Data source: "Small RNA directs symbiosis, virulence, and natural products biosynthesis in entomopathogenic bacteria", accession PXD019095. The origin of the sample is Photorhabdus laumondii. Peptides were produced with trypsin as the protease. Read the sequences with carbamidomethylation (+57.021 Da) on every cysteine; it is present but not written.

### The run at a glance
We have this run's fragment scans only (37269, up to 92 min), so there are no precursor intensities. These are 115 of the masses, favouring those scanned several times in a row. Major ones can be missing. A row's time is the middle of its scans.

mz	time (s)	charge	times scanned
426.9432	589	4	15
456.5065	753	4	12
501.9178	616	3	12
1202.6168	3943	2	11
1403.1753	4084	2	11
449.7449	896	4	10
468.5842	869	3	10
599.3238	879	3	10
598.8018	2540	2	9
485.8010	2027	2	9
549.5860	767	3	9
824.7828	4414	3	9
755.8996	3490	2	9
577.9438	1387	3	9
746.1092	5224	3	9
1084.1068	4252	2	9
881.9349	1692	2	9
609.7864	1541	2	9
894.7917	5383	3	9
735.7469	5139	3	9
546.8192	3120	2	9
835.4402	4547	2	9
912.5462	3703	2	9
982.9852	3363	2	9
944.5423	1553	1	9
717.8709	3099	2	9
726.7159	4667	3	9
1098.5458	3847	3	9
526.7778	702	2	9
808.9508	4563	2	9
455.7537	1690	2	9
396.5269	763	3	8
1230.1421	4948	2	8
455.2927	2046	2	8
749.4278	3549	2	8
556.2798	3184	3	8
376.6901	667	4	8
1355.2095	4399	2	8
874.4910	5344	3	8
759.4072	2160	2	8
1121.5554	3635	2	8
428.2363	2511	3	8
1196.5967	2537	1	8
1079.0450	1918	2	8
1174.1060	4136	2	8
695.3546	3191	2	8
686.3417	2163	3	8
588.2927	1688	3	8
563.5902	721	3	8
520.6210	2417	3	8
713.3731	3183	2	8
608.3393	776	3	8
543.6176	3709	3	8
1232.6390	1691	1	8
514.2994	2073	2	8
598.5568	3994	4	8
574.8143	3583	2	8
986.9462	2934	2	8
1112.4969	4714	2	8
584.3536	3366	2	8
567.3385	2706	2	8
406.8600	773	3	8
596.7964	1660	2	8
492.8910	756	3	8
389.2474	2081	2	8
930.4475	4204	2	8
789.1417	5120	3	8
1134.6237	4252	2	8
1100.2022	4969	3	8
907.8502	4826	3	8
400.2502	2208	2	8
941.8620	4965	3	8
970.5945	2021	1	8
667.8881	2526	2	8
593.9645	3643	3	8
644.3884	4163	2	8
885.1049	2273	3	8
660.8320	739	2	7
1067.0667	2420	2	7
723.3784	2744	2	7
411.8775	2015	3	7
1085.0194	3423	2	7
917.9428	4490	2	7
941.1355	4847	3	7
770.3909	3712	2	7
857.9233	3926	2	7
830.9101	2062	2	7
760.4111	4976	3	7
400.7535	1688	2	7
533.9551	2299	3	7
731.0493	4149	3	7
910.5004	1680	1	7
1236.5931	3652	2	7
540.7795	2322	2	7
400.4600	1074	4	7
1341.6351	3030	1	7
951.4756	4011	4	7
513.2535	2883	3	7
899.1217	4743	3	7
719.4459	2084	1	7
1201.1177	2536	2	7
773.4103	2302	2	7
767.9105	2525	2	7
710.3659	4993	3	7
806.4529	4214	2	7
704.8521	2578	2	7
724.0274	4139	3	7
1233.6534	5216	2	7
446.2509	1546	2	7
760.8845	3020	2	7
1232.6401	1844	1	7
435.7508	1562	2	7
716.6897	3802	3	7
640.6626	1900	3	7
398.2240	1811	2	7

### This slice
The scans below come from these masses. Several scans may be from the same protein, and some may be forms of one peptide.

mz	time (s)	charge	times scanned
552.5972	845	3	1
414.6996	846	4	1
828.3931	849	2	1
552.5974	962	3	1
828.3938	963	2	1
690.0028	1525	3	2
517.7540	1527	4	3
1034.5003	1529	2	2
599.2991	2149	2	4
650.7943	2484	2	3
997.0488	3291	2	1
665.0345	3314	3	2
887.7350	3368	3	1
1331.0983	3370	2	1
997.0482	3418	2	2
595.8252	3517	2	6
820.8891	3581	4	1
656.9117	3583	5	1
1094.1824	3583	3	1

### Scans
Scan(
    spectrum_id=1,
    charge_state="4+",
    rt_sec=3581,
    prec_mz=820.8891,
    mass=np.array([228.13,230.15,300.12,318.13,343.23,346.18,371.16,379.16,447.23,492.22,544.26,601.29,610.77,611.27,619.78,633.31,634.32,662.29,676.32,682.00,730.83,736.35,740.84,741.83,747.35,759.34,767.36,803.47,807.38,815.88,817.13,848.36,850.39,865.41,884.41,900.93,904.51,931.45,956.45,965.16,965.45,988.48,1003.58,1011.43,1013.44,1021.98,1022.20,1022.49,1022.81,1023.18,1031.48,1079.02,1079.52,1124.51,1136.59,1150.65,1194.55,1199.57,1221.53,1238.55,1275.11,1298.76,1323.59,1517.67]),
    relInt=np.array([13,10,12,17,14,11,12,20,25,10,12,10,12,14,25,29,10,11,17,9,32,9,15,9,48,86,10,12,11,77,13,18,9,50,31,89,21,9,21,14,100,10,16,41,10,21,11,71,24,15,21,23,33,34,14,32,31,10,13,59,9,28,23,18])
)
Sequences that fit:
#1 SETATDKDYLNIEAVIGHEYFHNWTGNR (99%)
Protein: Aminopeptidase N (pepN, A0A6L9JHA6)
Assignments: 965.45 [y16++], 900.93 [y15++], 759.34 [y12++], 815.88 [y13++], 1238.55 [b11+], 865.41 [y14++], 747.35 [y6+], 1011.43 [b9+], 1124.51 [b10+], 1079.52 [y18++ isotope], 730.83 [y11++], 884.41 [y7+], 1194.55 [y9+], 633.31 [y5+], 619.78 [b11++], 447.23 [y4+], 1323.59 [y10+], 1079.02 [y18++], 956.45 [y16-H2O++], 1031.48 [y8+], 1517.67 [y12+], 848.36 [b8+], 318.13 [b3+], 676.32 [b12++], 740.84 [b13++], 611.27 [b11-NH3++], 228.13 [int LN], 1221.53 [b11-NH3+], 610.77 [b11-H2O++], 300.12 [b3-H2O+], 544.26 [y13+++], 371.16 [b4-H2O+], 662.29 [y10++], 346.18 [y3+], 767.36 [b14-H2O++], 988.48 [y25+++], 634.32 [y5+ isotope]
Likely interfering peptide: TNYIFVTGGVVSSLGK (2+, m/z 821.44): 379.16 [b3+], 803.47 [y9+], 904.51 [y10+], 1003.58 [y11+], 1150.65 [y12+]

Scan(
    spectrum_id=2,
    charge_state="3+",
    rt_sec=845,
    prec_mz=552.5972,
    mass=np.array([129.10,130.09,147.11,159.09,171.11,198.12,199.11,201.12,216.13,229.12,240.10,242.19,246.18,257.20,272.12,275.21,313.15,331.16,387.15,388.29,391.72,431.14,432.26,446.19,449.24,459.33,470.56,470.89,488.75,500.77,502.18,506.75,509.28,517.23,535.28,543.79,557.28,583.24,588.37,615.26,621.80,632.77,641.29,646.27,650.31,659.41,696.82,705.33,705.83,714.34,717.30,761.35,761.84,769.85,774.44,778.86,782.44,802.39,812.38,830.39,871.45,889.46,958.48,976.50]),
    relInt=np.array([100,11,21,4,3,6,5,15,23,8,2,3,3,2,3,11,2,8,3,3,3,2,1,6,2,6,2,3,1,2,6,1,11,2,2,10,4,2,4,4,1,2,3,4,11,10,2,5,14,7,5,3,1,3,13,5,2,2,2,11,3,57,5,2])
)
Sequences that fit:
#1 VEQGETDDGRHWVK (99%)
Protein: Aminopeptidase N (pepN, A0A6L9JHA6)
Assignments: 129.10 [y1-H2O+], 147.11 [y1+], 201.12 [a2+], 650.31 [y11++], 130.09 [y1-NH3+], 229.12 [b2+], 714.34 [y12++], 778.86 [y13++], 705.33 [y12-H2O++], 557.28 [y9++], 159.09 [immonium W], 769.85 [y13-H2O++], 246.18 [y2+], 391.72 [y6++], 449.24 [y7++], 782.44 [y6+], 432.26 [y3+], 506.75 [y8++], 621.80 [y10++]

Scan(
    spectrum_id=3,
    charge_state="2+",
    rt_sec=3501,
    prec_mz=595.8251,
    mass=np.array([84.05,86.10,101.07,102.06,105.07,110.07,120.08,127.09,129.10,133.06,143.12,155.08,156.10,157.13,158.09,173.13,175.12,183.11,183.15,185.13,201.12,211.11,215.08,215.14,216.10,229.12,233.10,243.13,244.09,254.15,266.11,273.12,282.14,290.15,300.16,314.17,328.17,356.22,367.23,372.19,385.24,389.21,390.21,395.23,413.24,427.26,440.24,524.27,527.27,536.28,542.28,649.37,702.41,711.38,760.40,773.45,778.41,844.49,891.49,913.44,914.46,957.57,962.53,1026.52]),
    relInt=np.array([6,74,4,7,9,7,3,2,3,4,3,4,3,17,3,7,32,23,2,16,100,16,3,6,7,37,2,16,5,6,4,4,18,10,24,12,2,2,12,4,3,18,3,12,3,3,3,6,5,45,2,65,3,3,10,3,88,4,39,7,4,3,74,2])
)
Sequences that fit:
#1 EVALELFVDR (99%)
Protein: Aminopeptidase N (pepN, A0A6L9JHA6)
Assignments: 201.12 [a2+], 778.41 [y6+], 962.53 [y8+], 86.10 [immonium L/I], 649.37 [y5+], 536.28 [y4+], 891.49 [y7+], 229.12 [b2+], 175.12 [y1+], 300.16 [b3+], 389.21 [y3+], 282.14 [b3-H2O+], 157.13 [int AL-CO], 211.11 [b2-H2O+], 185.13 [int AL], 243.13 [int LE], 395.23 [b4-H2O+], 314.17 [int ALE], 290.15 [y2+], 760.40 [y6-H2O+], 102.06 [a1+], 84.05 [immonium E-H2O], 524.27 [b5-H2O+], 215.14 [int LE-CO], 273.12 [y2-NH3+], 372.19 [y3-NH3+], 385.24 [a4+], 158.09 [y1-NH3+], 120.08 [immonium F], 413.24 [b4+], 390.21 [int ELF], 427.26 [int ALEL], 542.28 [b5+], 356.22 [int LEL]

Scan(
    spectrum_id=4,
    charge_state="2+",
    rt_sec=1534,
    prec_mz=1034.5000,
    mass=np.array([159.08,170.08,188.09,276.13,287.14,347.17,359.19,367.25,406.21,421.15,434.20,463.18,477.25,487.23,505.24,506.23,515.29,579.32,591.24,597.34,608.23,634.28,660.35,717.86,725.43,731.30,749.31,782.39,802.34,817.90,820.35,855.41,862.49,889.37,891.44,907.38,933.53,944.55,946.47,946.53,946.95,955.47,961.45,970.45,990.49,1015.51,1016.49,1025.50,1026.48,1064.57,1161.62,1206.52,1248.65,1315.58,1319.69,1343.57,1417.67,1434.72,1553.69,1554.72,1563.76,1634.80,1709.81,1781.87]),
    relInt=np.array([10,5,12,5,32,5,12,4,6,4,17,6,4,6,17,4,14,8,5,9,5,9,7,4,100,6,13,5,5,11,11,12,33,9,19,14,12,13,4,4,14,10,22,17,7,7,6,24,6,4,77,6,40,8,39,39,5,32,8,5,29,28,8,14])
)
Sequences that fit:
#1 SAQFAEDASPMAHPIRPDK (99%)
Protein: Aminopeptidase N (pepN, A0A6L9JHA6)
Assignments: 725.43 [y6+], 1161.62 [y10+], 1248.65 [y11+], 1343.57 [b13+], 1319.69 [y12+], 862.49 [y7+], 287.14 [b3+], 1434.72 [y13+], 1563.76 [y14+], 1634.80 [y15+], 1025.50 [prec-H2O++], 961.45 [b18++], 891.44 [y16++], 434.20 [b4+], 505.24 [b5+], 1781.87 [y16+], 907.38 [b9+], 946.95 [y17-NH3++], 515.29 [y4+], 749.31 [b7+], 855.41 [b16++], 359.19 [y3+], 933.53 [y8+], 820.35 [b8+], 817.90 [y15++], 955.47 [y17++], 159.08 [b2+], 634.28 [b6+], 889.37 [b9-H2O+], 1315.58 [a13+], 1709.81 [b16+], 579.32 [int PIRPD], 1553.69 [b15+], 660.35 [y12++], 1206.52 [b12+], 463.18 [int FAED], 487.23 [b5-H2O+], 406.21 [a4+], 731.30 [b7-H2O+], 802.34 [b8-H2O+], 1554.72 [b15+ isotope], 782.39 [y14++], 276.13 [int QF], 347.17 [int AQF], 717.86 [y13++], 367.25 [int PIR], 477.25 [a5+], 1064.57 [y9+]

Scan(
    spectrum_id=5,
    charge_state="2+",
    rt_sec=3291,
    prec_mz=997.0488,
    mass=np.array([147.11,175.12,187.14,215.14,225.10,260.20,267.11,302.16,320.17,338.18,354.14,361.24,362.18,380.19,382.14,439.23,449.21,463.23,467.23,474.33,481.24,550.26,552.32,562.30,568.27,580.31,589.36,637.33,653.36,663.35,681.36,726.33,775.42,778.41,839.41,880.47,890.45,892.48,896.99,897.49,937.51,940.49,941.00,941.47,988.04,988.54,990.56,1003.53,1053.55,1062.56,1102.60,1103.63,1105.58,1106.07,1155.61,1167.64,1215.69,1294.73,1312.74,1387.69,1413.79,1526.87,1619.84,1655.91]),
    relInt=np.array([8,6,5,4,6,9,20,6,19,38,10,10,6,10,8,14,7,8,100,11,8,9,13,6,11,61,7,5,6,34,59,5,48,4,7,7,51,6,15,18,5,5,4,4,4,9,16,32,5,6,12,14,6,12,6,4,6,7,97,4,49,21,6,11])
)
Sequences that fit:
#1 LSHEITPLVLDGEDLTLK (99%)
Protein: Aminopeptidase N (pepN, A0A6L9JHA6)
Assignments: 467.23 [b4+], 1312.74 [y12+], 580.31 [b5+], 681.36 [b6+], 890.45 [y8+], 1413.79 [y13+], 775.42 [y7+], 338.18 [b3+], 663.35 [b6-H2O+], 1003.53 [y9+], 1526.87 [y14+], 267.11 [int HE], 320.17 [b3-H2O+], 897.49 [y16++ isotope], 990.56 [b9+], 896.99 [y16++], 439.23 [a4+], 552.32 [a5+], 1102.60 [y10+], 474.33 [y4+], 1655.91 [y15+], 354.14 [int SHE], 361.24 [y3+], 380.19 [int HEI], 260.20 [y2+], 988.54 [prec-NH3++], 147.11 [y1+], 481.24 [int HEIT], 449.21 [b4-H2O+], 589.36 [y5+], 1294.73 [y12-H2O+], 653.36 [a6+], 562.30 [b5-H2O+], 1215.69 [y11+], 362.18 [int HEI-H2O], 225.10 [int SH], 187.14 [int IT-CO], 988.04 [prec-H2O++], 778.41 [b7+], 215.14 [int IT]

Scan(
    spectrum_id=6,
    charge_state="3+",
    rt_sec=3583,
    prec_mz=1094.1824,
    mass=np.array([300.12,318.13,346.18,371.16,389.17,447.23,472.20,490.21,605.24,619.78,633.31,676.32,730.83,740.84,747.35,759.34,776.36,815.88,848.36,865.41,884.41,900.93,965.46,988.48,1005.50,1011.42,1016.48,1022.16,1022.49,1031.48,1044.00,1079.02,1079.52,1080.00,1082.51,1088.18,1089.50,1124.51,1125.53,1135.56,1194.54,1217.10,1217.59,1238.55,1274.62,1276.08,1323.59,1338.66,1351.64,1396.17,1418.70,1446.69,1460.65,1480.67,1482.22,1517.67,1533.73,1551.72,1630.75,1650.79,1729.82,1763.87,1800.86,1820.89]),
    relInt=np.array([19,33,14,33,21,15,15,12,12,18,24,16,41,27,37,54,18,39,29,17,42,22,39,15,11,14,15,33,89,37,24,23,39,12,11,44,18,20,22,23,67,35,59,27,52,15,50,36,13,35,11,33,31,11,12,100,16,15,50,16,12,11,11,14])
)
The same neutral mass as scan 1, at another charge and at about the same time. Recurring here: scan 1's y12+, y12++, y13++, y14++, y15++, y16++, y18++ and y25+++.
Sequences that fit:
#1 SETATDKDYLNIEAVIGHEYFHNWTGNR (99%)
Protein: Aminopeptidase N (pepN, A0A6L9JHA6)
Assignments: 1517.67 [y12+], 1022.49 [y26+++ isotope], 1194.54 [y9+], 759.34 [y12++], 1323.59 [y10+], 1630.75 [y13+], 1088.18 [prec-H2O+++], 884.41 [y7+], 730.83 [y11++], 815.88 [y13++], 1079.52 [y18++ isotope], 965.46 [y16++], 1031.48 [y8+], 747.35 [y6+], 1338.66 [y22++], 1396.17 [y23++], 318.13 [b3+], 1022.16 [y26+++], 371.16 [b4-H2O+], 1446.69 [y24++], 1460.65 [y11+], 848.36 [b8+], 1238.55 [b11+], 740.84 [b13++], 633.31 [y5+], 1044.00 [b19++], 1135.56 [y19++], 1079.02 [y18++], 900.93 [y15++], 1125.53 [b20++], 389.17 [b4+], 1124.51 [b10+], 300.12 [b3-H2O+], 619.78 [b11++], 776.36 [b14++], 865.41 [y14++], 1650.79 [b15+], 676.32 [b12++], 988.48 [y25+++], 472.20 [b5-H2O+], 447.23 [y4+], 1551.72 [b14+], 1011.42 [b9+], 346.18 [y3+], 1820.89 [b17+], 1351.64 [b12+], 605.24 [b6+], 490.21 [b5+], 1729.82 [y14+], 1482.22 [y25++], 1800.86 [y15+], 1480.67 [b13+], 1763.87 [b16+]

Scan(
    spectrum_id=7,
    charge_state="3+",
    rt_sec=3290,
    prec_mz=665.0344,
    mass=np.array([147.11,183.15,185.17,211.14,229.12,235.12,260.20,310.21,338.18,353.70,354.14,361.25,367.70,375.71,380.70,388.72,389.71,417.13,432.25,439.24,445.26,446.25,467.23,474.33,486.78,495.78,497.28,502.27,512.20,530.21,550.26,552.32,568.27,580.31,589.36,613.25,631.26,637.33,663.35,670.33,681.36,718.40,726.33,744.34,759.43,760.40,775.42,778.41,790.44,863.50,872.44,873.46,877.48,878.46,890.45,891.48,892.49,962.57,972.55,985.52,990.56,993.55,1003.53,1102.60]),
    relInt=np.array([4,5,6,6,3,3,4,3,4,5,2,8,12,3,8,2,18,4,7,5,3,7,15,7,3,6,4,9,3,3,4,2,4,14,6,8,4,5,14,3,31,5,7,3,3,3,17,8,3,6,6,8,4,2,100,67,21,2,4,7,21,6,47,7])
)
Same neutral mass as scan 5, at another charge and at about the same time. The peaks in common include scan 5's y2+, y3+, y4+, y5+, y7+, y8+, y9+ and y10+.
Sequences that fit:
#1 LSHEITPLVLDGEDLTLK (99%)
Protein: Aminopeptidase N (pepN, A0A6L9JHA6)
Assignments: 890.45 [y8+], 1003.53 [y9+], 681.36 [b6+], 990.56 [b9+], 389.71 [b7++], 775.42 [y7+], 467.23 [b4+], 580.31 [b5+], 663.35 [b6-H2O+], 502.27 [y9++], 361.25 [y3+], 778.41 [b7+], 380.70 [b7-H2O++], 474.33 [y4+], 446.25 [b8++], 1102.60 [y10+], 985.52 [y9-H2O+], 872.44 [y8-H2O+], 589.36 [y5+], 211.14 [int PL], 495.78 [b9++], 183.15 [int PL-CO], 718.40 [y6+], 417.13 [int DGED], 147.11 [y1+], 338.18 [b3+], 260.20 [y2+], 972.55 [b9-H2O+], 310.21 [int PLV], 229.12 [int LD], 486.78 [b9-H2O++], 962.57 [a9+], 552.32 [a5+], 354.14 [int SHE]

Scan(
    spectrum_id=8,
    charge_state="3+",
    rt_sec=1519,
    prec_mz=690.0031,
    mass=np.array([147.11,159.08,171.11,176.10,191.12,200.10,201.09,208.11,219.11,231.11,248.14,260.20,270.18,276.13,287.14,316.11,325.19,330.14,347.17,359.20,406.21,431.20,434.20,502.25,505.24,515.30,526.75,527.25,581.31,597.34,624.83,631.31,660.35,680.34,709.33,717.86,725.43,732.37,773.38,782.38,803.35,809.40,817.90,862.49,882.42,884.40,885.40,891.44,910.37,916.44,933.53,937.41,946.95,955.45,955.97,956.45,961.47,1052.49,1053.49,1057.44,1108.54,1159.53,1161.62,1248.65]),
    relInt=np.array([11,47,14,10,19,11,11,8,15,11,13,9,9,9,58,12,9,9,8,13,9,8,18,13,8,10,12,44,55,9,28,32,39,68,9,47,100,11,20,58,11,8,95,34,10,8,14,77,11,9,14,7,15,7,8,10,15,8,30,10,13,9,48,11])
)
Same neutral mass as scan 4, in a different charge state and at about the same time. Recurring here: scan 4's y8+, y10+, y11+, y12++, y13++, y14++, y15++ and y16++.
Sequences that fit:
#1 SAQFAEDASPMAHPIRPDK (99%)
Protein: Aminopeptidase N (pepN, A0A6L9JHA6)
Assignments: 725.43 [y6+], 817.90 [y15++], 891.44 [y16++], 782.38 [y14++], 287.14 [b3+], 581.31 [y10++], 1161.62 [y10+], 717.86 [y13++], 159.08 [b2+], 660.35 [y12++], 862.49 [y7+], 624.83 [y11++], 773.38 [y14-H2O++], 191.12 [int FA-CO], 434.20 [b4+], 219.11 [int FA], 946.95 [y17-NH3++], 933.53 [y8+], 248.14 [int QF-CO], 359.20 [y3+], 316.11 [int AED], 147.11 [y1+], 1248.65 [y11+], 201.09 [int AE], 200.10 [int AQ], 882.42 [y16-H2O++], 515.30 [y4+], 276.13 [int QF], 406.21 [a4+], 347.17 [int AQF], 505.24 [b5+]

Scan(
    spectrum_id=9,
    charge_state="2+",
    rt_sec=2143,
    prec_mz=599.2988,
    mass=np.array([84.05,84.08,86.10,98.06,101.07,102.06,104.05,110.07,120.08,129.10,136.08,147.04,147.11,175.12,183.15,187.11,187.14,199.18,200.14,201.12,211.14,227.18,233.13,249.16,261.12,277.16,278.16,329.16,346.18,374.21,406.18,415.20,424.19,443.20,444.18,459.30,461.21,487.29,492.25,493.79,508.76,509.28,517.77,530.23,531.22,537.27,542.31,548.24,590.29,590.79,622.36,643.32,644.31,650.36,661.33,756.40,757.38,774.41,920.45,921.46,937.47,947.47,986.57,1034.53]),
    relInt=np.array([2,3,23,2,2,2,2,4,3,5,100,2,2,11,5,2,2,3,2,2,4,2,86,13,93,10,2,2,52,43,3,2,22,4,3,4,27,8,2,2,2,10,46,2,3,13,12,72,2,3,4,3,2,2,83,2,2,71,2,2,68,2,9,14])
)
Sequences that fit:
#1 YPYLLSN(+0.98)GNR (99%)
Protein: Aminopeptidase N (pepN, A0A6L9JHA6)
Assignments: 136.08 [immonium Y], 261.12 [b2+], 233.13 [a2+], 661.33 [y6+], 548.24 [y5+], 774.41 [y7+], 937.47 [y8+], 346.18 [y3+], 517.77 [y9++], 374.21 [int PYL], 461.21 [y4+], 86.10 [immonium L/I], 424.19 [b3+], 1034.53 [y9+], 537.27 [b4+], 249.16 [int YL-CO], 175.12 [y1+], 277.16 [int YL], 509.28 [a4+], 487.29 [int PYLL], 622.36 [a5+], 443.20 [y4-H2O+], 199.18 [int LL-CO], 444.18 [y4-NH3+], 643.32 [y6-H2O+], 531.22 [y5-NH3+], 406.18 [b3-H2O+], 227.18 [int LL], 756.40 [y7-H2O+], 644.31 [y6-NH3+], 650.36 [b5+], 530.23 [y5-H2O+], 508.76 [y9-H2O++], 201.12 [int LS], 920.45 [y8-NH3+], 757.38 [y7-NH3+], 329.16 [y3-NH3+], 278.16 [int YL isotope], 590.29 [prec-H2O++]

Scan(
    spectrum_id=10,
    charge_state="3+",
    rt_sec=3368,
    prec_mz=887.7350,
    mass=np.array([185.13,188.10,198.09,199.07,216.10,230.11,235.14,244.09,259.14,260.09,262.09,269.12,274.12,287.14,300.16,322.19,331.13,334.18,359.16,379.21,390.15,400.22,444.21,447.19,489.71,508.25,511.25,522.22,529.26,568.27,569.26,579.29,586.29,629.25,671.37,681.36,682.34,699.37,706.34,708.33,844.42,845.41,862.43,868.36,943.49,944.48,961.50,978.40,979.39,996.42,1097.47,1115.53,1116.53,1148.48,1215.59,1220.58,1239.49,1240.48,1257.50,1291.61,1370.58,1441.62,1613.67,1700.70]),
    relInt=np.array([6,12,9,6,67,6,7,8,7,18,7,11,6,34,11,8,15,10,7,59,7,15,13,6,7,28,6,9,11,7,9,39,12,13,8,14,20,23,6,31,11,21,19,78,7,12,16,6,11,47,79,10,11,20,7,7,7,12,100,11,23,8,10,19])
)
Sequences that fit:
#1 NTALEGLYVSGDALCTQCEAEGFR (99%)
Protein: Aminopeptidase N (pepN, A0A6L9JHA6)
Assignments: 1257.50 [y10+], 1097.47 [y9+], 868.36 [y7+], 216.10 [b2+], 379.21 [y3+], 996.42 [y8+], 579.29 [y5+], 287.14 [b3+], 708.33 [y6+], 508.25 [y4+], 699.37 [b7+], 1370.58 [y11+], 845.41 [b8-NH3+], 682.34 [b7-NH3+], 862.43 [b8+], 1700.70 [y15+], 260.09 [int SGD], 961.50 [b9+], 400.22 [b4+], 331.13 [int SGDA], 681.36 [b7-H2O+], 629.25 [y10++], 944.48 [b9-NH3+], 586.29 [b6+], 188.10 [a2+], 1240.48 [y10-NH3+], 269.12 [b3-H2O+], 979.39 [y8-NH3+], 844.42 [b8-H2O+], 300.16 [int LEG], 529.26 [b5+], 1291.61 [b13+], 1613.67 [y14+], 334.18 [int GLY], 198.09 [b2-H2O+], 569.26 [b6-NH3+], 1441.62 [y12+], 322.19 [y2+], 244.09 [int GDA], 671.37 [a7+], 943.49 [b9-H2O+], 359.16 [int VSGD], 1239.49 [y10-H2O+], 568.27 [b6-H2O+], 262.09 [int CT], 489.71 [y8-H2O++], 390.15 [int CTQ], 1220.58 [b12+], 259.14 [a3+], 199.07 [b2-NH3+], 185.13 [int AL], 230.11 [int TQ], 511.25 [b5-H2O+], 274.12 [int LC], 978.40 [y8-H2O+]

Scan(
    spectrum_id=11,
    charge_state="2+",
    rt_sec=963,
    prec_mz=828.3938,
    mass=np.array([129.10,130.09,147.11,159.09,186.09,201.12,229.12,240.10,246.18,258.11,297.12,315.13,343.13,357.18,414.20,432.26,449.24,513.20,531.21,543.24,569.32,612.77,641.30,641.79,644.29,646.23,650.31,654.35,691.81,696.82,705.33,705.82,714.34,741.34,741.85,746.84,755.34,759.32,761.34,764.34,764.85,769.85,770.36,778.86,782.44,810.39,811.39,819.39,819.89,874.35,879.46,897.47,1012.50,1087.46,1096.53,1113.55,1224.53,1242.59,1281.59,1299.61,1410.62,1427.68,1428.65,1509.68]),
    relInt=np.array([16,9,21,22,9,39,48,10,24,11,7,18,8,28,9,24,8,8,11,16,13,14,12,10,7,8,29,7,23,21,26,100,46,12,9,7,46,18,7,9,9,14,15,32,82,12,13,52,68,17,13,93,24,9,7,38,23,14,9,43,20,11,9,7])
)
Same neutral mass as scan 2, at another charge, but 2 min later. Shared peaks include scan 2's y1+, y2+, y3+, y6+, y7++, y11++, y12++ and y13++.
Sequences that fit:
#1 VEQGETDDGRHWVK (99%)
Protein: Aminopeptidase N (pepN, A0A6L9JHA6)
Assignments: 897.47 [y7+], 782.44 [y6+], 819.89 [prec-NH3++], 819.39 [prec-H2O++], 229.12 [b2+], 714.34 [y12++], 755.34 [b13++], 1299.61 [y11+], 201.12 [a2+], 1113.55 [y9+], 778.86 [y13++], 650.31 [y11++], 357.18 [b3+], 705.33 [y12-H2O++], 432.26 [y3+], 246.18 [y2+], 1012.50 [y8+], 1224.53 [b11+], 159.09 [immonium W], 147.11 [y1+], 1410.62 [b12+], 759.32 [b7+], 315.13 [int EQG], 874.35 [b8+], 129.10 [y1-H2O+], 543.24 [b5+], 770.36 [y13-H2O++ isotope], 612.77 [b11++], 1242.59 [y10+], 769.85 [y13-H2O++], 879.46 [y7-H2O+], 569.32 [y4+], 641.30 [y11-H2O++], 1427.68 [y12+], 258.11 [int EQ], 240.10 [int EQ-H2O], 641.79 [y11-NH3++], 130.09 [y1-NH3+], 414.20 [b4+], 186.09 [int QG], 1087.46 [b10+], 1281.59 [y11-H2O+], 449.24 [y7++], 644.29 [b6+], 746.84 [b13-NH3++], 297.12 [int EQG-H2O], 1096.53 [y9-NH3+], 1509.68 [b13+]

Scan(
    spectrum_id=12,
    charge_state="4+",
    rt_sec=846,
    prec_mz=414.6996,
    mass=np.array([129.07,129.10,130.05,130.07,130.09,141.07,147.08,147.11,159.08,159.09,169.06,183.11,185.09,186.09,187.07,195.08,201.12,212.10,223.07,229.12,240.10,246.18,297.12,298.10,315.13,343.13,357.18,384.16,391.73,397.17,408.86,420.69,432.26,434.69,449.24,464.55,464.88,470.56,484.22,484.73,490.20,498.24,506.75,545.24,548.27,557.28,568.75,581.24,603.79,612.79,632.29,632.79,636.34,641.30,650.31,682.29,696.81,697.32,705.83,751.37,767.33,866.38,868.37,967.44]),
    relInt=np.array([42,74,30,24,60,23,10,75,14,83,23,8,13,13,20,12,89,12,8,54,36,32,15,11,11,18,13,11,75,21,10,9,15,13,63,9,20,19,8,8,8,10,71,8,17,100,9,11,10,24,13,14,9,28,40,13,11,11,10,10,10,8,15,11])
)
The same neutral mass as scan 2, in a different charge state and at about the same time. Shared peaks include scan 2's y1+, y2+, y3+, y6++, y7++, y8++, y9++ and y11++.
Sequences that fit:
#1 VEQGETDDGRHWVK (99%)
Protein: Aminopeptidase N (pepN, A0A6L9JHA6)
Assignments: 557.28 [y9++], 201.12 [a2+], 159.09 [immonium W], 147.11 [y1+], 391.73 [y6++], 129.10 [y1-H2O+], 506.75 [y8++], 449.24 [y7++], 130.09 [y1-NH3+], 229.12 [b2+], 650.31 [y11++], 246.18 [y2+], 641.30 [y11-H2O++], 612.79 [y10-H2O++], 169.06 [int GE-H2O], 397.17 [b4-NH3+], 187.07 [int GE], 548.27 [y9-H2O++], 297.12 [int EQG-H2O], 432.26 [y3+], 159.08 [int GE-CO], 186.09 [int QG], 357.18 [b3+], 315.13 [int EQG], 498.24 [y8-NH3++]

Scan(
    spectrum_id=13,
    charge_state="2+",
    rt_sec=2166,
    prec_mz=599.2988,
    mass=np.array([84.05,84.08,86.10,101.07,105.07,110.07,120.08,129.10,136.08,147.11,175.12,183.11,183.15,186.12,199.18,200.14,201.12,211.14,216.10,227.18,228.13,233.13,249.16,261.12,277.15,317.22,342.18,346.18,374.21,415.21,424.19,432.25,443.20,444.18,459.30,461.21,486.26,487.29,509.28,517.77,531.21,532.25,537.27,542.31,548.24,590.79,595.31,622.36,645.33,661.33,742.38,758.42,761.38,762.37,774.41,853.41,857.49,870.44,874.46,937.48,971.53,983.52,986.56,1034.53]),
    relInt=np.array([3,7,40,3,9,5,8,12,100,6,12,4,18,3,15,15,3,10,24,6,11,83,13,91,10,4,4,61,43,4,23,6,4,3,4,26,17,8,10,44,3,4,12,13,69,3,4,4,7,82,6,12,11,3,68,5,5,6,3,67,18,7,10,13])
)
The same precursor as scan 9 and at about the same time. Shared peaks include that scan's y3+, y4+, y5+, y6+, y7+, y8+, y9+ and y9++.
Sequences that fit:
#1 YPYLLSN(+0.98)GNR (98%)
Protein: Aminopeptidase N (pepN, A0A6L9JHA6)
Assignments: 136.08 [immonium Y], 261.12 [b2+], 233.13 [a2+], 661.33 [y6+], 548.24 [y5+], 774.41 [y7+], 937.48 [y8+], 346.18 [y3+], 517.77 [y9++], 374.21 [int PYL], 86.10 [immonium L/I], 461.21 [y4+], 424.19 [b3+], 199.18 [int LL-CO], 249.16 [int YL-CO], 1034.53 [y9+], 537.27 [b4+], 175.12 [y1+], 509.28 [a4+], 277.15 [int YL], 487.29 [int PYLL], 227.18 [int LL], 443.20 [y4-H2O+], 183.11 [int LS-H2O], 201.12 [int LS], 531.21 [y5-NH3+], 444.18 [y4-NH3+]

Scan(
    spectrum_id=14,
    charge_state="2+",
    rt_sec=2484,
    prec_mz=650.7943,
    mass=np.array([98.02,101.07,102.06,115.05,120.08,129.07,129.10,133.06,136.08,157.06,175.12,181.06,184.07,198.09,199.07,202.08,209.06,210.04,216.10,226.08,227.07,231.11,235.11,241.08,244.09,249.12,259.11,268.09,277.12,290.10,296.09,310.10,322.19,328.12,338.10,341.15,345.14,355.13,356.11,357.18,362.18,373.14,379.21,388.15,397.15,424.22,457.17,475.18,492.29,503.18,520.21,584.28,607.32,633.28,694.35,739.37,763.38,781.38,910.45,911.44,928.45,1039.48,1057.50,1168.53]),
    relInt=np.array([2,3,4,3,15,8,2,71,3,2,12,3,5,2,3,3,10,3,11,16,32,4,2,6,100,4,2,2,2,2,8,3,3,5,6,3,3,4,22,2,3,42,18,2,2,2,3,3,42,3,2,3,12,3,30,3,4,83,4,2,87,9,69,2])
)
Sequences that fit:
#1 DQEFSSDLGFR (99%)
Protein: Aminopeptidase N (pepN, A0A6L9JHA6)
Assignments: 244.09 [b2+], 928.45 [y8+], 781.38 [y7+], 1057.50 [y9+], 373.14 [b3+], 492.29 [y4+], 227.07 [b2-NH3+], 694.35 [y6+], 356.11 [b3-NH3+], 379.21 [y3+], 226.08 [b2-H2O+], 120.08 [immonium F], 175.12 [y1+], 607.32 [y5+], 216.10 [a2+], 1039.48 [y9-H2O+], 355.13 [b3-H2O+], 102.06 [immonium E], 910.45 [y8-H2O+], 763.38 [y7-H2O+], 249.12 [int EF-CO], 322.19 [y2+], 345.14 [a3+], 362.18 [y3-NH3+], 503.18 [b4-NH3+], 101.07 [immonium Q], 584.28 [y10-H2O++], 259.11 [int EF-H2O], 911.44 [y8-H2O+ isotope], 520.21 [b4+], 277.12 [int EF], 235.11 [int FS], 1168.53 [y10-NH3+], 290.10 [int SSD]

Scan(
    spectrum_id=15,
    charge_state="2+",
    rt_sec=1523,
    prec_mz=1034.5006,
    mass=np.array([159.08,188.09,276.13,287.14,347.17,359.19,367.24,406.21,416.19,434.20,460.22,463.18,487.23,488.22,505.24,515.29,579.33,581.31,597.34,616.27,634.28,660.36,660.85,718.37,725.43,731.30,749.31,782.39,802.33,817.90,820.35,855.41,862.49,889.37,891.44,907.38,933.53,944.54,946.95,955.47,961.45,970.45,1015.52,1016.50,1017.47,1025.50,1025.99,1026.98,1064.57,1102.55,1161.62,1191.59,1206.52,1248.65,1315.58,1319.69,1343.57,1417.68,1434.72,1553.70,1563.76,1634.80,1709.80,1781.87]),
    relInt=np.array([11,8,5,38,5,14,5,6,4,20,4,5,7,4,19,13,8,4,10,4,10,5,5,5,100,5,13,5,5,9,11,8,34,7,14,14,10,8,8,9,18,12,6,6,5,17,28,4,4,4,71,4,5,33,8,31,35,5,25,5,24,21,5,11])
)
Same neutral mass as scan 8, in a different charge state and at about the same time. Recurring here: that scan's y7+, y8+, y10+, y10++, y11+, y14++, y15++ and y16++.
Sequences that fit:
#1 SAQFAEDASPMAHPIRPDK (99%)
Protein: Aminopeptidase N (pepN, A0A6L9JHA6)
Assignments: 725.43 [y6+], 1161.62 [y10+], 287.14 [b3+], 1343.57 [b13+], 862.49 [y7+], 1248.65 [y11+], 1319.69 [y12+], 1025.99 [prec-NH3++], 1434.72 [y13+], 1563.76 [y14+], 1634.80 [y15+], 434.20 [b4+], 505.24 [b5+], 961.45 [b18++], 1025.50 [prec-H2O++], 891.44 [y16++], 359.19 [y3+], 907.38 [b9+], 515.29 [y4+], 749.31 [b7+], 820.35 [b8+], 1781.87 [y16+], 159.08 [b2+], 933.53 [y8+], 634.28 [b6+], 955.47 [y17++], 817.90 [y15++], 855.41 [b16++], 946.95 [y17-NH3++], 1315.58 [a13+], 579.33 [int PIRPD], 889.37 [b9-H2O+], 487.23 [b5-H2O+], 406.21 [a4+], 1709.80 [b16+], 782.39 [y14++], 1417.68 [y13-NH3+], 463.18 [int FAED], 276.13 [int QF], 731.30 [b7-H2O+], 802.33 [b8-H2O+], 1553.70 [b15+], 1206.52 [b12+], 347.17 [int AQF], 367.24 [int PIR], 581.31 [y10++], 416.19 [b4-H2O+], 616.27 [b6-H2O+], 1064.57 [y9+]

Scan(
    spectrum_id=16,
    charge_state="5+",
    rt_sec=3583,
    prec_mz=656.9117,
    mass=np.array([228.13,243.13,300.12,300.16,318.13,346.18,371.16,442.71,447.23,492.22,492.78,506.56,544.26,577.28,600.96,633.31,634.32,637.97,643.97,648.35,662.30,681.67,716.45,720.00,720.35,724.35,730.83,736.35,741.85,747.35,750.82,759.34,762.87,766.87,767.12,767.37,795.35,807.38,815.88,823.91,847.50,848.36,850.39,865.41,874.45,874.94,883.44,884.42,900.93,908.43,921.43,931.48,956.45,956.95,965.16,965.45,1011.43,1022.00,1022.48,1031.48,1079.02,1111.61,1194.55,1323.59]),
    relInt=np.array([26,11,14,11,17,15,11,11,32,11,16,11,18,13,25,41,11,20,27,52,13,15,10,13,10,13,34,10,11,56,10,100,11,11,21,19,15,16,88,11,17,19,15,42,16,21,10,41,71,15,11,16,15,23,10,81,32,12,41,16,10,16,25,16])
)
The same neutral mass as scan 6, in a different charge state and at about the same time. Shared peaks include that scan's y10+, y11++, y12++, y13++, y14++, y15++, y16++ and y18++.
Sequences that fit:
#1 SETATDKDYLNIEAVIGHEYFHNWTGNR (99%)
Protein: Aminopeptidase N (pepN, A0A6L9JHA6)
Assignments: 759.34 [y12++], 815.88 [y13++], 965.45 [y16++], 900.93 [y15++], 747.35 [y6+], 865.41 [y14++], 633.31 [y5+], 884.42 [y7+], 730.83 [y11++], 447.23 [y4+], 1011.43 [b9+], 643.97 [y16+++], 228.13 [int LN], 600.96 [y15+++], 1194.55 [y9+], 956.95 [y16-NH3++], 848.36 [b8+], 544.26 [y13+++], 318.13 [b3+], 1323.59 [y10+], 1031.48 [y8+], 681.67 [y17+++], 956.45 [y16-H2O++], 346.18 [y3+], 300.12 [b3-H2O+], 662.30 [y10++], 577.28 [y14+++], 1022.00 [y17++], 506.56 [y12+++], 442.71 [y7++], 300.16 [int EAV], 243.13 [int IE], 634.32 [y5+ isotope], 371.16 [b4-H2O+], 750.82 [y12-NH3++], 1079.02 [y18++]

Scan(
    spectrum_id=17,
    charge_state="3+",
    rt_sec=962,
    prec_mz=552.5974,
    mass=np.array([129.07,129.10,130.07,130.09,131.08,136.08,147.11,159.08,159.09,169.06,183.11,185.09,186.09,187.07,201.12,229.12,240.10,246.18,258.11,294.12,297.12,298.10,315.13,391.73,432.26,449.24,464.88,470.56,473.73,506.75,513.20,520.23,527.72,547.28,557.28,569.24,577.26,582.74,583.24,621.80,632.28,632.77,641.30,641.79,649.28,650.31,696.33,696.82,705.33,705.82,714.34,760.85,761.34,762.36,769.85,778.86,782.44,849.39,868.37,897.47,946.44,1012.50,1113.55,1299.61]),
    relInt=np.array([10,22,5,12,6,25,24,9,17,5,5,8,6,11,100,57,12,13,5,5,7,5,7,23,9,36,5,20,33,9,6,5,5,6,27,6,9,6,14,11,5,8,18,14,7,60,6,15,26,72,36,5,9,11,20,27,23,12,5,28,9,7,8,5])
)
The same precursor as scan 2, but 2 min later. Recurring here: scan 2's y6++, y7++, y8++, y9++, y10++, y11++, y12++ and y13++.
Sequences that fit:
#1 VEQGETDDGRHWVK (99%)
Protein: Aminopeptidase N (pepN, A0A6L9JHA6)
Assignments: 201.12 [a2+], 650.31 [y11++], 229.12 [b2+], 449.24 [y7++], 714.34 [y12++], 897.47 [y7+], 557.28 [y9++], 778.86 [y13++], 705.33 [y12-H2O++], 147.11 [y1+], 391.73 [y6++], 782.44 [y6+], 129.10 [y1-H2O+], 769.85 [y13-H2O++], 641.30 [y11-H2O++], 159.09 [immonium W], 641.79 [y11-NH3++], 246.18 [y2+], 130.09 [y1-NH3+], 240.10 [int EQ-H2O], 187.07 [int GE], 621.80 [y10++], 159.08 [int GE-CO], 506.75 [y8++], 432.26 [y3+], 1113.55 [y9+], 297.12 [int EQG-H2O], 1012.50 [y8+], 315.13 [int EQG], 186.09 [int QG], 1299.61 [y11+], 258.11 [int EQ], 169.06 [int GE-H2O]

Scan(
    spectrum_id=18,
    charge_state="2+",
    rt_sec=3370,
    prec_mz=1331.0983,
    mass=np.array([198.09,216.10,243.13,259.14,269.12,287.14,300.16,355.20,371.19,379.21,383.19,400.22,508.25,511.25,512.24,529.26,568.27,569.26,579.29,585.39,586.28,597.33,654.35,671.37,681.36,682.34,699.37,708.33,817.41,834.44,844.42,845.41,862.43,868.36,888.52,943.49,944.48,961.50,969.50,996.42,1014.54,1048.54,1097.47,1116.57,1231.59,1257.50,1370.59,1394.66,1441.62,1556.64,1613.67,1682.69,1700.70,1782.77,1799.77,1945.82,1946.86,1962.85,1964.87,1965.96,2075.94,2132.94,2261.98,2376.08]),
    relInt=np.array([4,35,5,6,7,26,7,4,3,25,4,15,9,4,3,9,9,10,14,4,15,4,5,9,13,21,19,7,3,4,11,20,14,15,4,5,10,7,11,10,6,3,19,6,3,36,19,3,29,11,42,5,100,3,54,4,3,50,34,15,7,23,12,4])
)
Same neutral mass as scan 10, in a different charge state and at about the same time. The peaks in common include scan 10's y7+, y8+, y9+, y10+, y11+, y12+, y14+ and y15+.
Sequences that fit:
#1 NTALEGLYVSGDALCTQCEAEGFR (99%)
Protein: Aminopeptidase N (pepN, A0A6L9JHA6)
Assignments: 1700.70 [y15+], 1799.77 [y16+], 1962.85 [y17+], 1613.67 [y14+], 1257.50 [y10+], 216.10 [b2+], 1441.62 [y12+], 287.14 [b3+], 379.21 [y3+], 2132.94 [y19+], 682.34 [b7-NH3+], 845.41 [b8-NH3+], 1097.47 [y9+], 1370.59 [y11+], 699.37 [b7+], 586.28 [b6+], 868.36 [y7+], 400.22 [b4+], 862.43 [b8+], 579.29 [y5+], 681.36 [b7-H2O+], 2261.98 [y20+], 1556.64 [y13+], 844.42 [b8-H2O+], 996.42 [y8+], 569.26 [b6-NH3+], 944.48 [b9-NH3+], 671.37 [a7+], 568.27 [b6-H2O+], 508.25 [y4+], 529.26 [b5+], 269.12 [b3-H2O+], 2075.94 [y18+], 708.33 [y6+], 961.50 [b9+], 300.16 [int LEG], 259.14 [a3+], 243.13 [int LE], 943.49 [b9-H2O+], 1682.69 [y15-H2O+], 511.25 [b5-H2O+], 834.44 [a8+], 198.09 [b2-H2O+], 383.19 [b4-NH3+], 1945.82 [y17-NH3+], 371.19 [int ALEG], 1048.54 [b10+], 512.24 [b5-NH3+]

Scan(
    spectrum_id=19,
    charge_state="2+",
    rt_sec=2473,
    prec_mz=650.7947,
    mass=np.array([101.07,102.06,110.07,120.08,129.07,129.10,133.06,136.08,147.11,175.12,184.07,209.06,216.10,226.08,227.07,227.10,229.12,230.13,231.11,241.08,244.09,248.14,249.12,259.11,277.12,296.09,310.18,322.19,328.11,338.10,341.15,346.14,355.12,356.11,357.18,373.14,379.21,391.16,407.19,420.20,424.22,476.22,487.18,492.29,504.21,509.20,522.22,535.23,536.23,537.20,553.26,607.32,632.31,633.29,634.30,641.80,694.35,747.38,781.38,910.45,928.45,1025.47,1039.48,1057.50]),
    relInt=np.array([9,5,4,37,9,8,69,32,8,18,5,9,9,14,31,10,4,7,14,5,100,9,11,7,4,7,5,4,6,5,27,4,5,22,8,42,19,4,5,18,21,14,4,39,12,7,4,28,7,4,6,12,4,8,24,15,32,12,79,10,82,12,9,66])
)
Same precursor as scan 14 and at about the same time. The peaks in common include scan 14's y2+, y3+, y4+, y5+, y6+, y7+, y8+ and y9+.
Sequences that fit:
#1 DQEFSSDLGFR (99%)
Protein: Aminopeptidase N (pepN, A0A6L9JHA6)
Assignments: 244.09 [b2+], 928.45 [y8+], 781.38 [y7+], 1057.50 [y9+], 373.14 [b3+], 492.29 [y4+], 120.08 [immonium F], 694.35 [y6+], 227.07 [b2-NH3+], 356.11 [b3-NH3+], 379.21 [y3+], 175.12 [y1+], 226.08 [b2-H2O+], 607.32 [y5+], 249.12 [int EF-CO], 910.45 [y8-H2O+], 216.10 [a2+], 1039.48 [y9-H2O+], 101.07 [immonium Q], 259.11 [int EF-H2O], 355.12 [b3-H2O+], 102.06 [immonium E], 277.12 [int EF], 322.19 [y2+], 229.12 [int DL]

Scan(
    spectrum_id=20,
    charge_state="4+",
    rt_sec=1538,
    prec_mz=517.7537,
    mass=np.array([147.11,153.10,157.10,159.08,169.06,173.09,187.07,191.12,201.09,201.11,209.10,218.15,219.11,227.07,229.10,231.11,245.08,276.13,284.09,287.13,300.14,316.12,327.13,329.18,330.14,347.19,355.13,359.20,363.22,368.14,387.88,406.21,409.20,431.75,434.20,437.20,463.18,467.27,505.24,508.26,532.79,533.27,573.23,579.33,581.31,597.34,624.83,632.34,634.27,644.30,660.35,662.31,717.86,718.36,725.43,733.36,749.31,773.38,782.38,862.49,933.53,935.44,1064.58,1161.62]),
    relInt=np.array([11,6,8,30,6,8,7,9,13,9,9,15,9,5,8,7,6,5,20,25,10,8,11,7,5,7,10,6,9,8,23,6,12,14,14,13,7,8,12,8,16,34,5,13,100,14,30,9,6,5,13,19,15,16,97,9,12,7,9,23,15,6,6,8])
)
The same neutral mass as scan 4, in a different charge state and at about the same time. Recurring here: that scan's y6+, y7+, y8+, y9+, y10+, y12++, y13++ and y14++.
Sequences that fit:
#1 SAQFAEDASPMAHPIRPDK (99%)
Protein: Aminopeptidase N (pepN, A0A6L9JHA6)
Assignments: 581.31 [y10++], 725.43 [y6+], 624.83 [y11++], 159.08 [b2+], 287.13 [b3+], 862.49 [y7+], 387.88 [y10+++], 532.79 [y9++], 718.36 [y13++ isotope], 717.86 [y13++], 933.53 [y8+], 431.75 [y7++], 434.20 [b4+], 201.09 [int AE], 437.20 [int PMAH], 660.35 [y12++], 579.33 [int PIRPD], 505.24 [b5+], 749.31 [b7+], 147.11 [y1+], 300.14 [int PMA], 209.10 [int AH], 201.11 [int PM-CO], 363.22 [y6++], 219.11 [int FA], 191.12 [int FA-CO], 782.38 [y14++], 316.12 [int AED], 229.10 [int PM], 173.09 [int AE-CO], 467.27 [y8++], 1161.62 [y10+], 187.07 [int DA], 773.38 [y14-H2O++], 463.18 [int FAED], 359.20 [y3+], 1064.58 [y9+], 406.21 [a4+], 245.08 [int ED], 227.07 [int ED-H2O], 276.13 [int QF]

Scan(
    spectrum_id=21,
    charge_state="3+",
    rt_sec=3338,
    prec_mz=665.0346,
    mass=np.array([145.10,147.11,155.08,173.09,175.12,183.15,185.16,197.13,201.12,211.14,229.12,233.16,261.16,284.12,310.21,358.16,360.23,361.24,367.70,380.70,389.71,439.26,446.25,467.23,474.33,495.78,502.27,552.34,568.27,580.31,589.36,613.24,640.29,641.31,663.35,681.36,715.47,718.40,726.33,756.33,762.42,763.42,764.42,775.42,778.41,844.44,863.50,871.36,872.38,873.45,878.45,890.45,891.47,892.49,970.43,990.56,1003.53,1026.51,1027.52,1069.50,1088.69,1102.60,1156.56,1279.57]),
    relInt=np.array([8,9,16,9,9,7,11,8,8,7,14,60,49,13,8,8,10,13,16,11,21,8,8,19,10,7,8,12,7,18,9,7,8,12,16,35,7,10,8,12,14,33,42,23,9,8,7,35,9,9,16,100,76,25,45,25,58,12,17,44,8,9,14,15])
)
Same precursor as scan 7. The peaks in common include that scan's y4+, y5+, y6+, y7+, y8+, y9+, y9++ and y10+.
Sequences that fit:
#1 LSHEITPLVLDGEDLTLK (99%)
Protein: Aminopeptidase N (pepN, A0A6L9JHA6)
Assignments: 890.45 [y8+], 1003.53 [y9+], 681.36 [b6+], 990.56 [b9+], 775.42 [y7+], 389.71 [b7++], 467.23 [b4+], 580.31 [b5+], 663.35 [b6-H2O+], 229.12 [int LD], 361.24 [y3+], 380.70 [b7-H2O++], 474.33 [y4+], 718.40 [y6+], 1102.60 [y10+], 147.11 [y1+], 778.41 [b7+], 589.36 [y5+], 446.25 [b8++], 201.12 [b2+], 310.21 [int PLV], 502.27 [y9++], 358.16 [int EDL], 495.78 [b9++], 211.14 [int PL], 183.15 [int PL-CO]

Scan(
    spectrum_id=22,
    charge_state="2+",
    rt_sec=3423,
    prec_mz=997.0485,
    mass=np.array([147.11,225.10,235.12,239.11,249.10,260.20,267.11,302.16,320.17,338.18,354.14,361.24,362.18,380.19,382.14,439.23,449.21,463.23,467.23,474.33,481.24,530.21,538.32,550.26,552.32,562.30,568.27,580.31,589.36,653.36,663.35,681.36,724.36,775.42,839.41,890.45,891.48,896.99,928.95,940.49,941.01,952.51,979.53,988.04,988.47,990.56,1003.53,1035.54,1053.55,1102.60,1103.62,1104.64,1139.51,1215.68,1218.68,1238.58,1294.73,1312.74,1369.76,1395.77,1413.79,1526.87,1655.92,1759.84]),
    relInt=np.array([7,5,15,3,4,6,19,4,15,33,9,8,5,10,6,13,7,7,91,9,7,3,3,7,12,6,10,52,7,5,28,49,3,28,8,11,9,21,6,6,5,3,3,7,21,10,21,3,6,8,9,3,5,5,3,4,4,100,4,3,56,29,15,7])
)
Same neutral mass as scan 21, at another charge. Shared peaks include that scan's y1+, y3+, y4+, y5+, y7+, y8+, y9+ and y10+.
Sequences that fit:
#1 LSHEITPLVLDGEDLTLK (99%)
Protein: Aminopeptidase N (pepN, A0A6L9JHA6)
Assignments: 1312.74 [y12+], 467.23 [b4+], 1413.79 [y13+], 580.31 [b5+], 681.36 [b6+], 338.18 [b3+], 1526.87 [y14+], 775.42 [y7+], 663.35 [b6-H2O+], 896.99 [y16++], 1003.53 [y9+], 267.11 [int HE], 320.17 [b3-H2O+], 1655.92 [y15+], 439.23 [a4+], 552.32 [a5+], 890.45 [y8+], 990.56 [b9+], 380.19 [int HEI], 474.33 [y4+], 1103.62 [y10+ isotope], 354.14 [int SHE], 1102.60 [y10+], 361.24 [y3+], 449.21 [b4-H2O+], 589.36 [y5+], 988.04 [prec-H2O++], 481.24 [int HEIT], 147.11 [y1+], 260.20 [y2+], 562.30 [b5-H2O+], 653.36 [a6+], 362.18 [int HEI-H2O], 225.10 [int SH], 1215.68 [y11+], 249.10 [int HE-H2O], 1294.73 [y12-H2O+], 239.11 [int HE-CO], 1218.68 [b11+], 1104.64 [y10+ 2nd isotope], 538.32 [int PLVLD], 1395.77 [y13-H2O+]

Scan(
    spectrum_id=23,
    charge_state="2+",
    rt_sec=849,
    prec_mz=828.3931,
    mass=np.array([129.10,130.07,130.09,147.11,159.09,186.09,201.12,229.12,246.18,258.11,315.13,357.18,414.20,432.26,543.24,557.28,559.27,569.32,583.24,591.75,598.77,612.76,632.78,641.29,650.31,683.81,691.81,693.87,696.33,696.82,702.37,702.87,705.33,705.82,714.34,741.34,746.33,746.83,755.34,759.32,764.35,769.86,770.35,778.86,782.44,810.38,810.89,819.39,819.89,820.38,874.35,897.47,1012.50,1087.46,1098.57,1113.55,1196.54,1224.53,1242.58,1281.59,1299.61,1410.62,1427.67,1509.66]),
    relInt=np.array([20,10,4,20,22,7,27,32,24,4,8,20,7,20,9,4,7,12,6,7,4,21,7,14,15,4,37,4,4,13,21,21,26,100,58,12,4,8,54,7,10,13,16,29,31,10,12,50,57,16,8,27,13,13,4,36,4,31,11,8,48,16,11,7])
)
Same neutral mass as scan 17, in a different charge state, but 2 min earlier. The peaks in common include that scan's y7+, y8+, y9+, y9++, y11+, y11++, y12++ and y13++.
Sequences that fit:
#1 VEQGETDDGRHWVK (99%)
Protein: Aminopeptidase N (pepN, A0A6L9JHA6)
Assignments: 714.34 [y12++], 819.89 [prec-H2O++ isotope], 755.34 [b13++], 819.39 [prec-H2O++], 1299.61 [y11+], 1113.55 [y9+], 229.12 [b2+], 1224.53 [b11+], 782.44 [y6+], 778.86 [y13++], 201.12 [a2+], 897.47 [y7+], 705.33 [y12-H2O++], 246.18 [y2+], 159.09 [immonium W], 612.76 [b11++], 357.18 [b3+], 432.26 [y3+], 129.10 [y1-H2O+], 147.11 [y1+], 820.38 [prec-H2O++ 2nd isotope], 770.35 [y13-NH3++], 650.31 [y11++], 1012.50 [y8+], 769.86 [y13-H2O++], 1087.46 [b10+], 569.32 [y4+], 1427.67 [y12+], 1242.58 [y10+], 543.24 [b5+], 315.13 [int EQG], 874.35 [b8+], 1281.59 [y11-H2O+], 746.83 [b13-NH3++], 186.09 [int QG], 759.32 [b7+], 414.20 [b4+], 130.09 [y1-NH3+], 557.28 [y9++], 1196.54 [a11+], 746.33 [b13-H2O++], 258.11 [int EQ]

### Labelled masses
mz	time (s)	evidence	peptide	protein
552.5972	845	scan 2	VEQGETDDGRHWVK	pepN
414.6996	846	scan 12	VEQGETDDGRHWVK	pepN
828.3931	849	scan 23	VEQGETDDGRHWVK	pepN
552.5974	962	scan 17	VEQGETDDGRHWVK	pepN
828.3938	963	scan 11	VEQGETDDGRHWVK	pepN
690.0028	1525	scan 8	SAQFAEDASPMAHPIRPDK	pepN
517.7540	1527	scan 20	SAQFAEDASPMAHPIRPDK	pepN
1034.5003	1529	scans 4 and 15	SAQFAEDASPMAHPIRPDK	pepN
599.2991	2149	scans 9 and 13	YPYLLSN(+0.98)GNR	pepN
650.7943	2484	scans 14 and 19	DQEFSSDLGFR	pepN
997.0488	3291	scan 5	LSHEITPLVLDGEDLTLK	pepN
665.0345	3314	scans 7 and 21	LSHEITPLVLDGEDLTLK	pepN
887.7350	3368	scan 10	NTALEGLYVSGDALCTQCEAEGFR	pepN
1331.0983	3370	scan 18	NTALEGLYVSGDALCTQCEAEGFR	pepN
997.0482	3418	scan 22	LSHEITPLVLDGEDLTLK	pepN
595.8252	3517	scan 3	EVALELFVDR	pepN
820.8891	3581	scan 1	SETATDKDYLNIEAVIGHEYFHNWTGNR	pepN
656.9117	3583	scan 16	SETATDKDYLNIEAVIGHEYFHNWTGNR	pepN
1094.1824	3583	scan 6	SETATDKDYLNIEAVIGHEYFHNWTGNR	pepN

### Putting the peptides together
- Scans 1, 2, 3, 4, 5, 6, 7, 8, 9, 10, 11, 12, 13, 14, 15, 16, 17, 18, 19, 20, 21, 22 and 23: 8 peptides of Aminopeptidase N (pepN, A0A6L9JHA6). These scans cover residues 45-62, 103-126, 152-175, 208-217, 280-307, 327-337 and 350-368 of its 870 residues.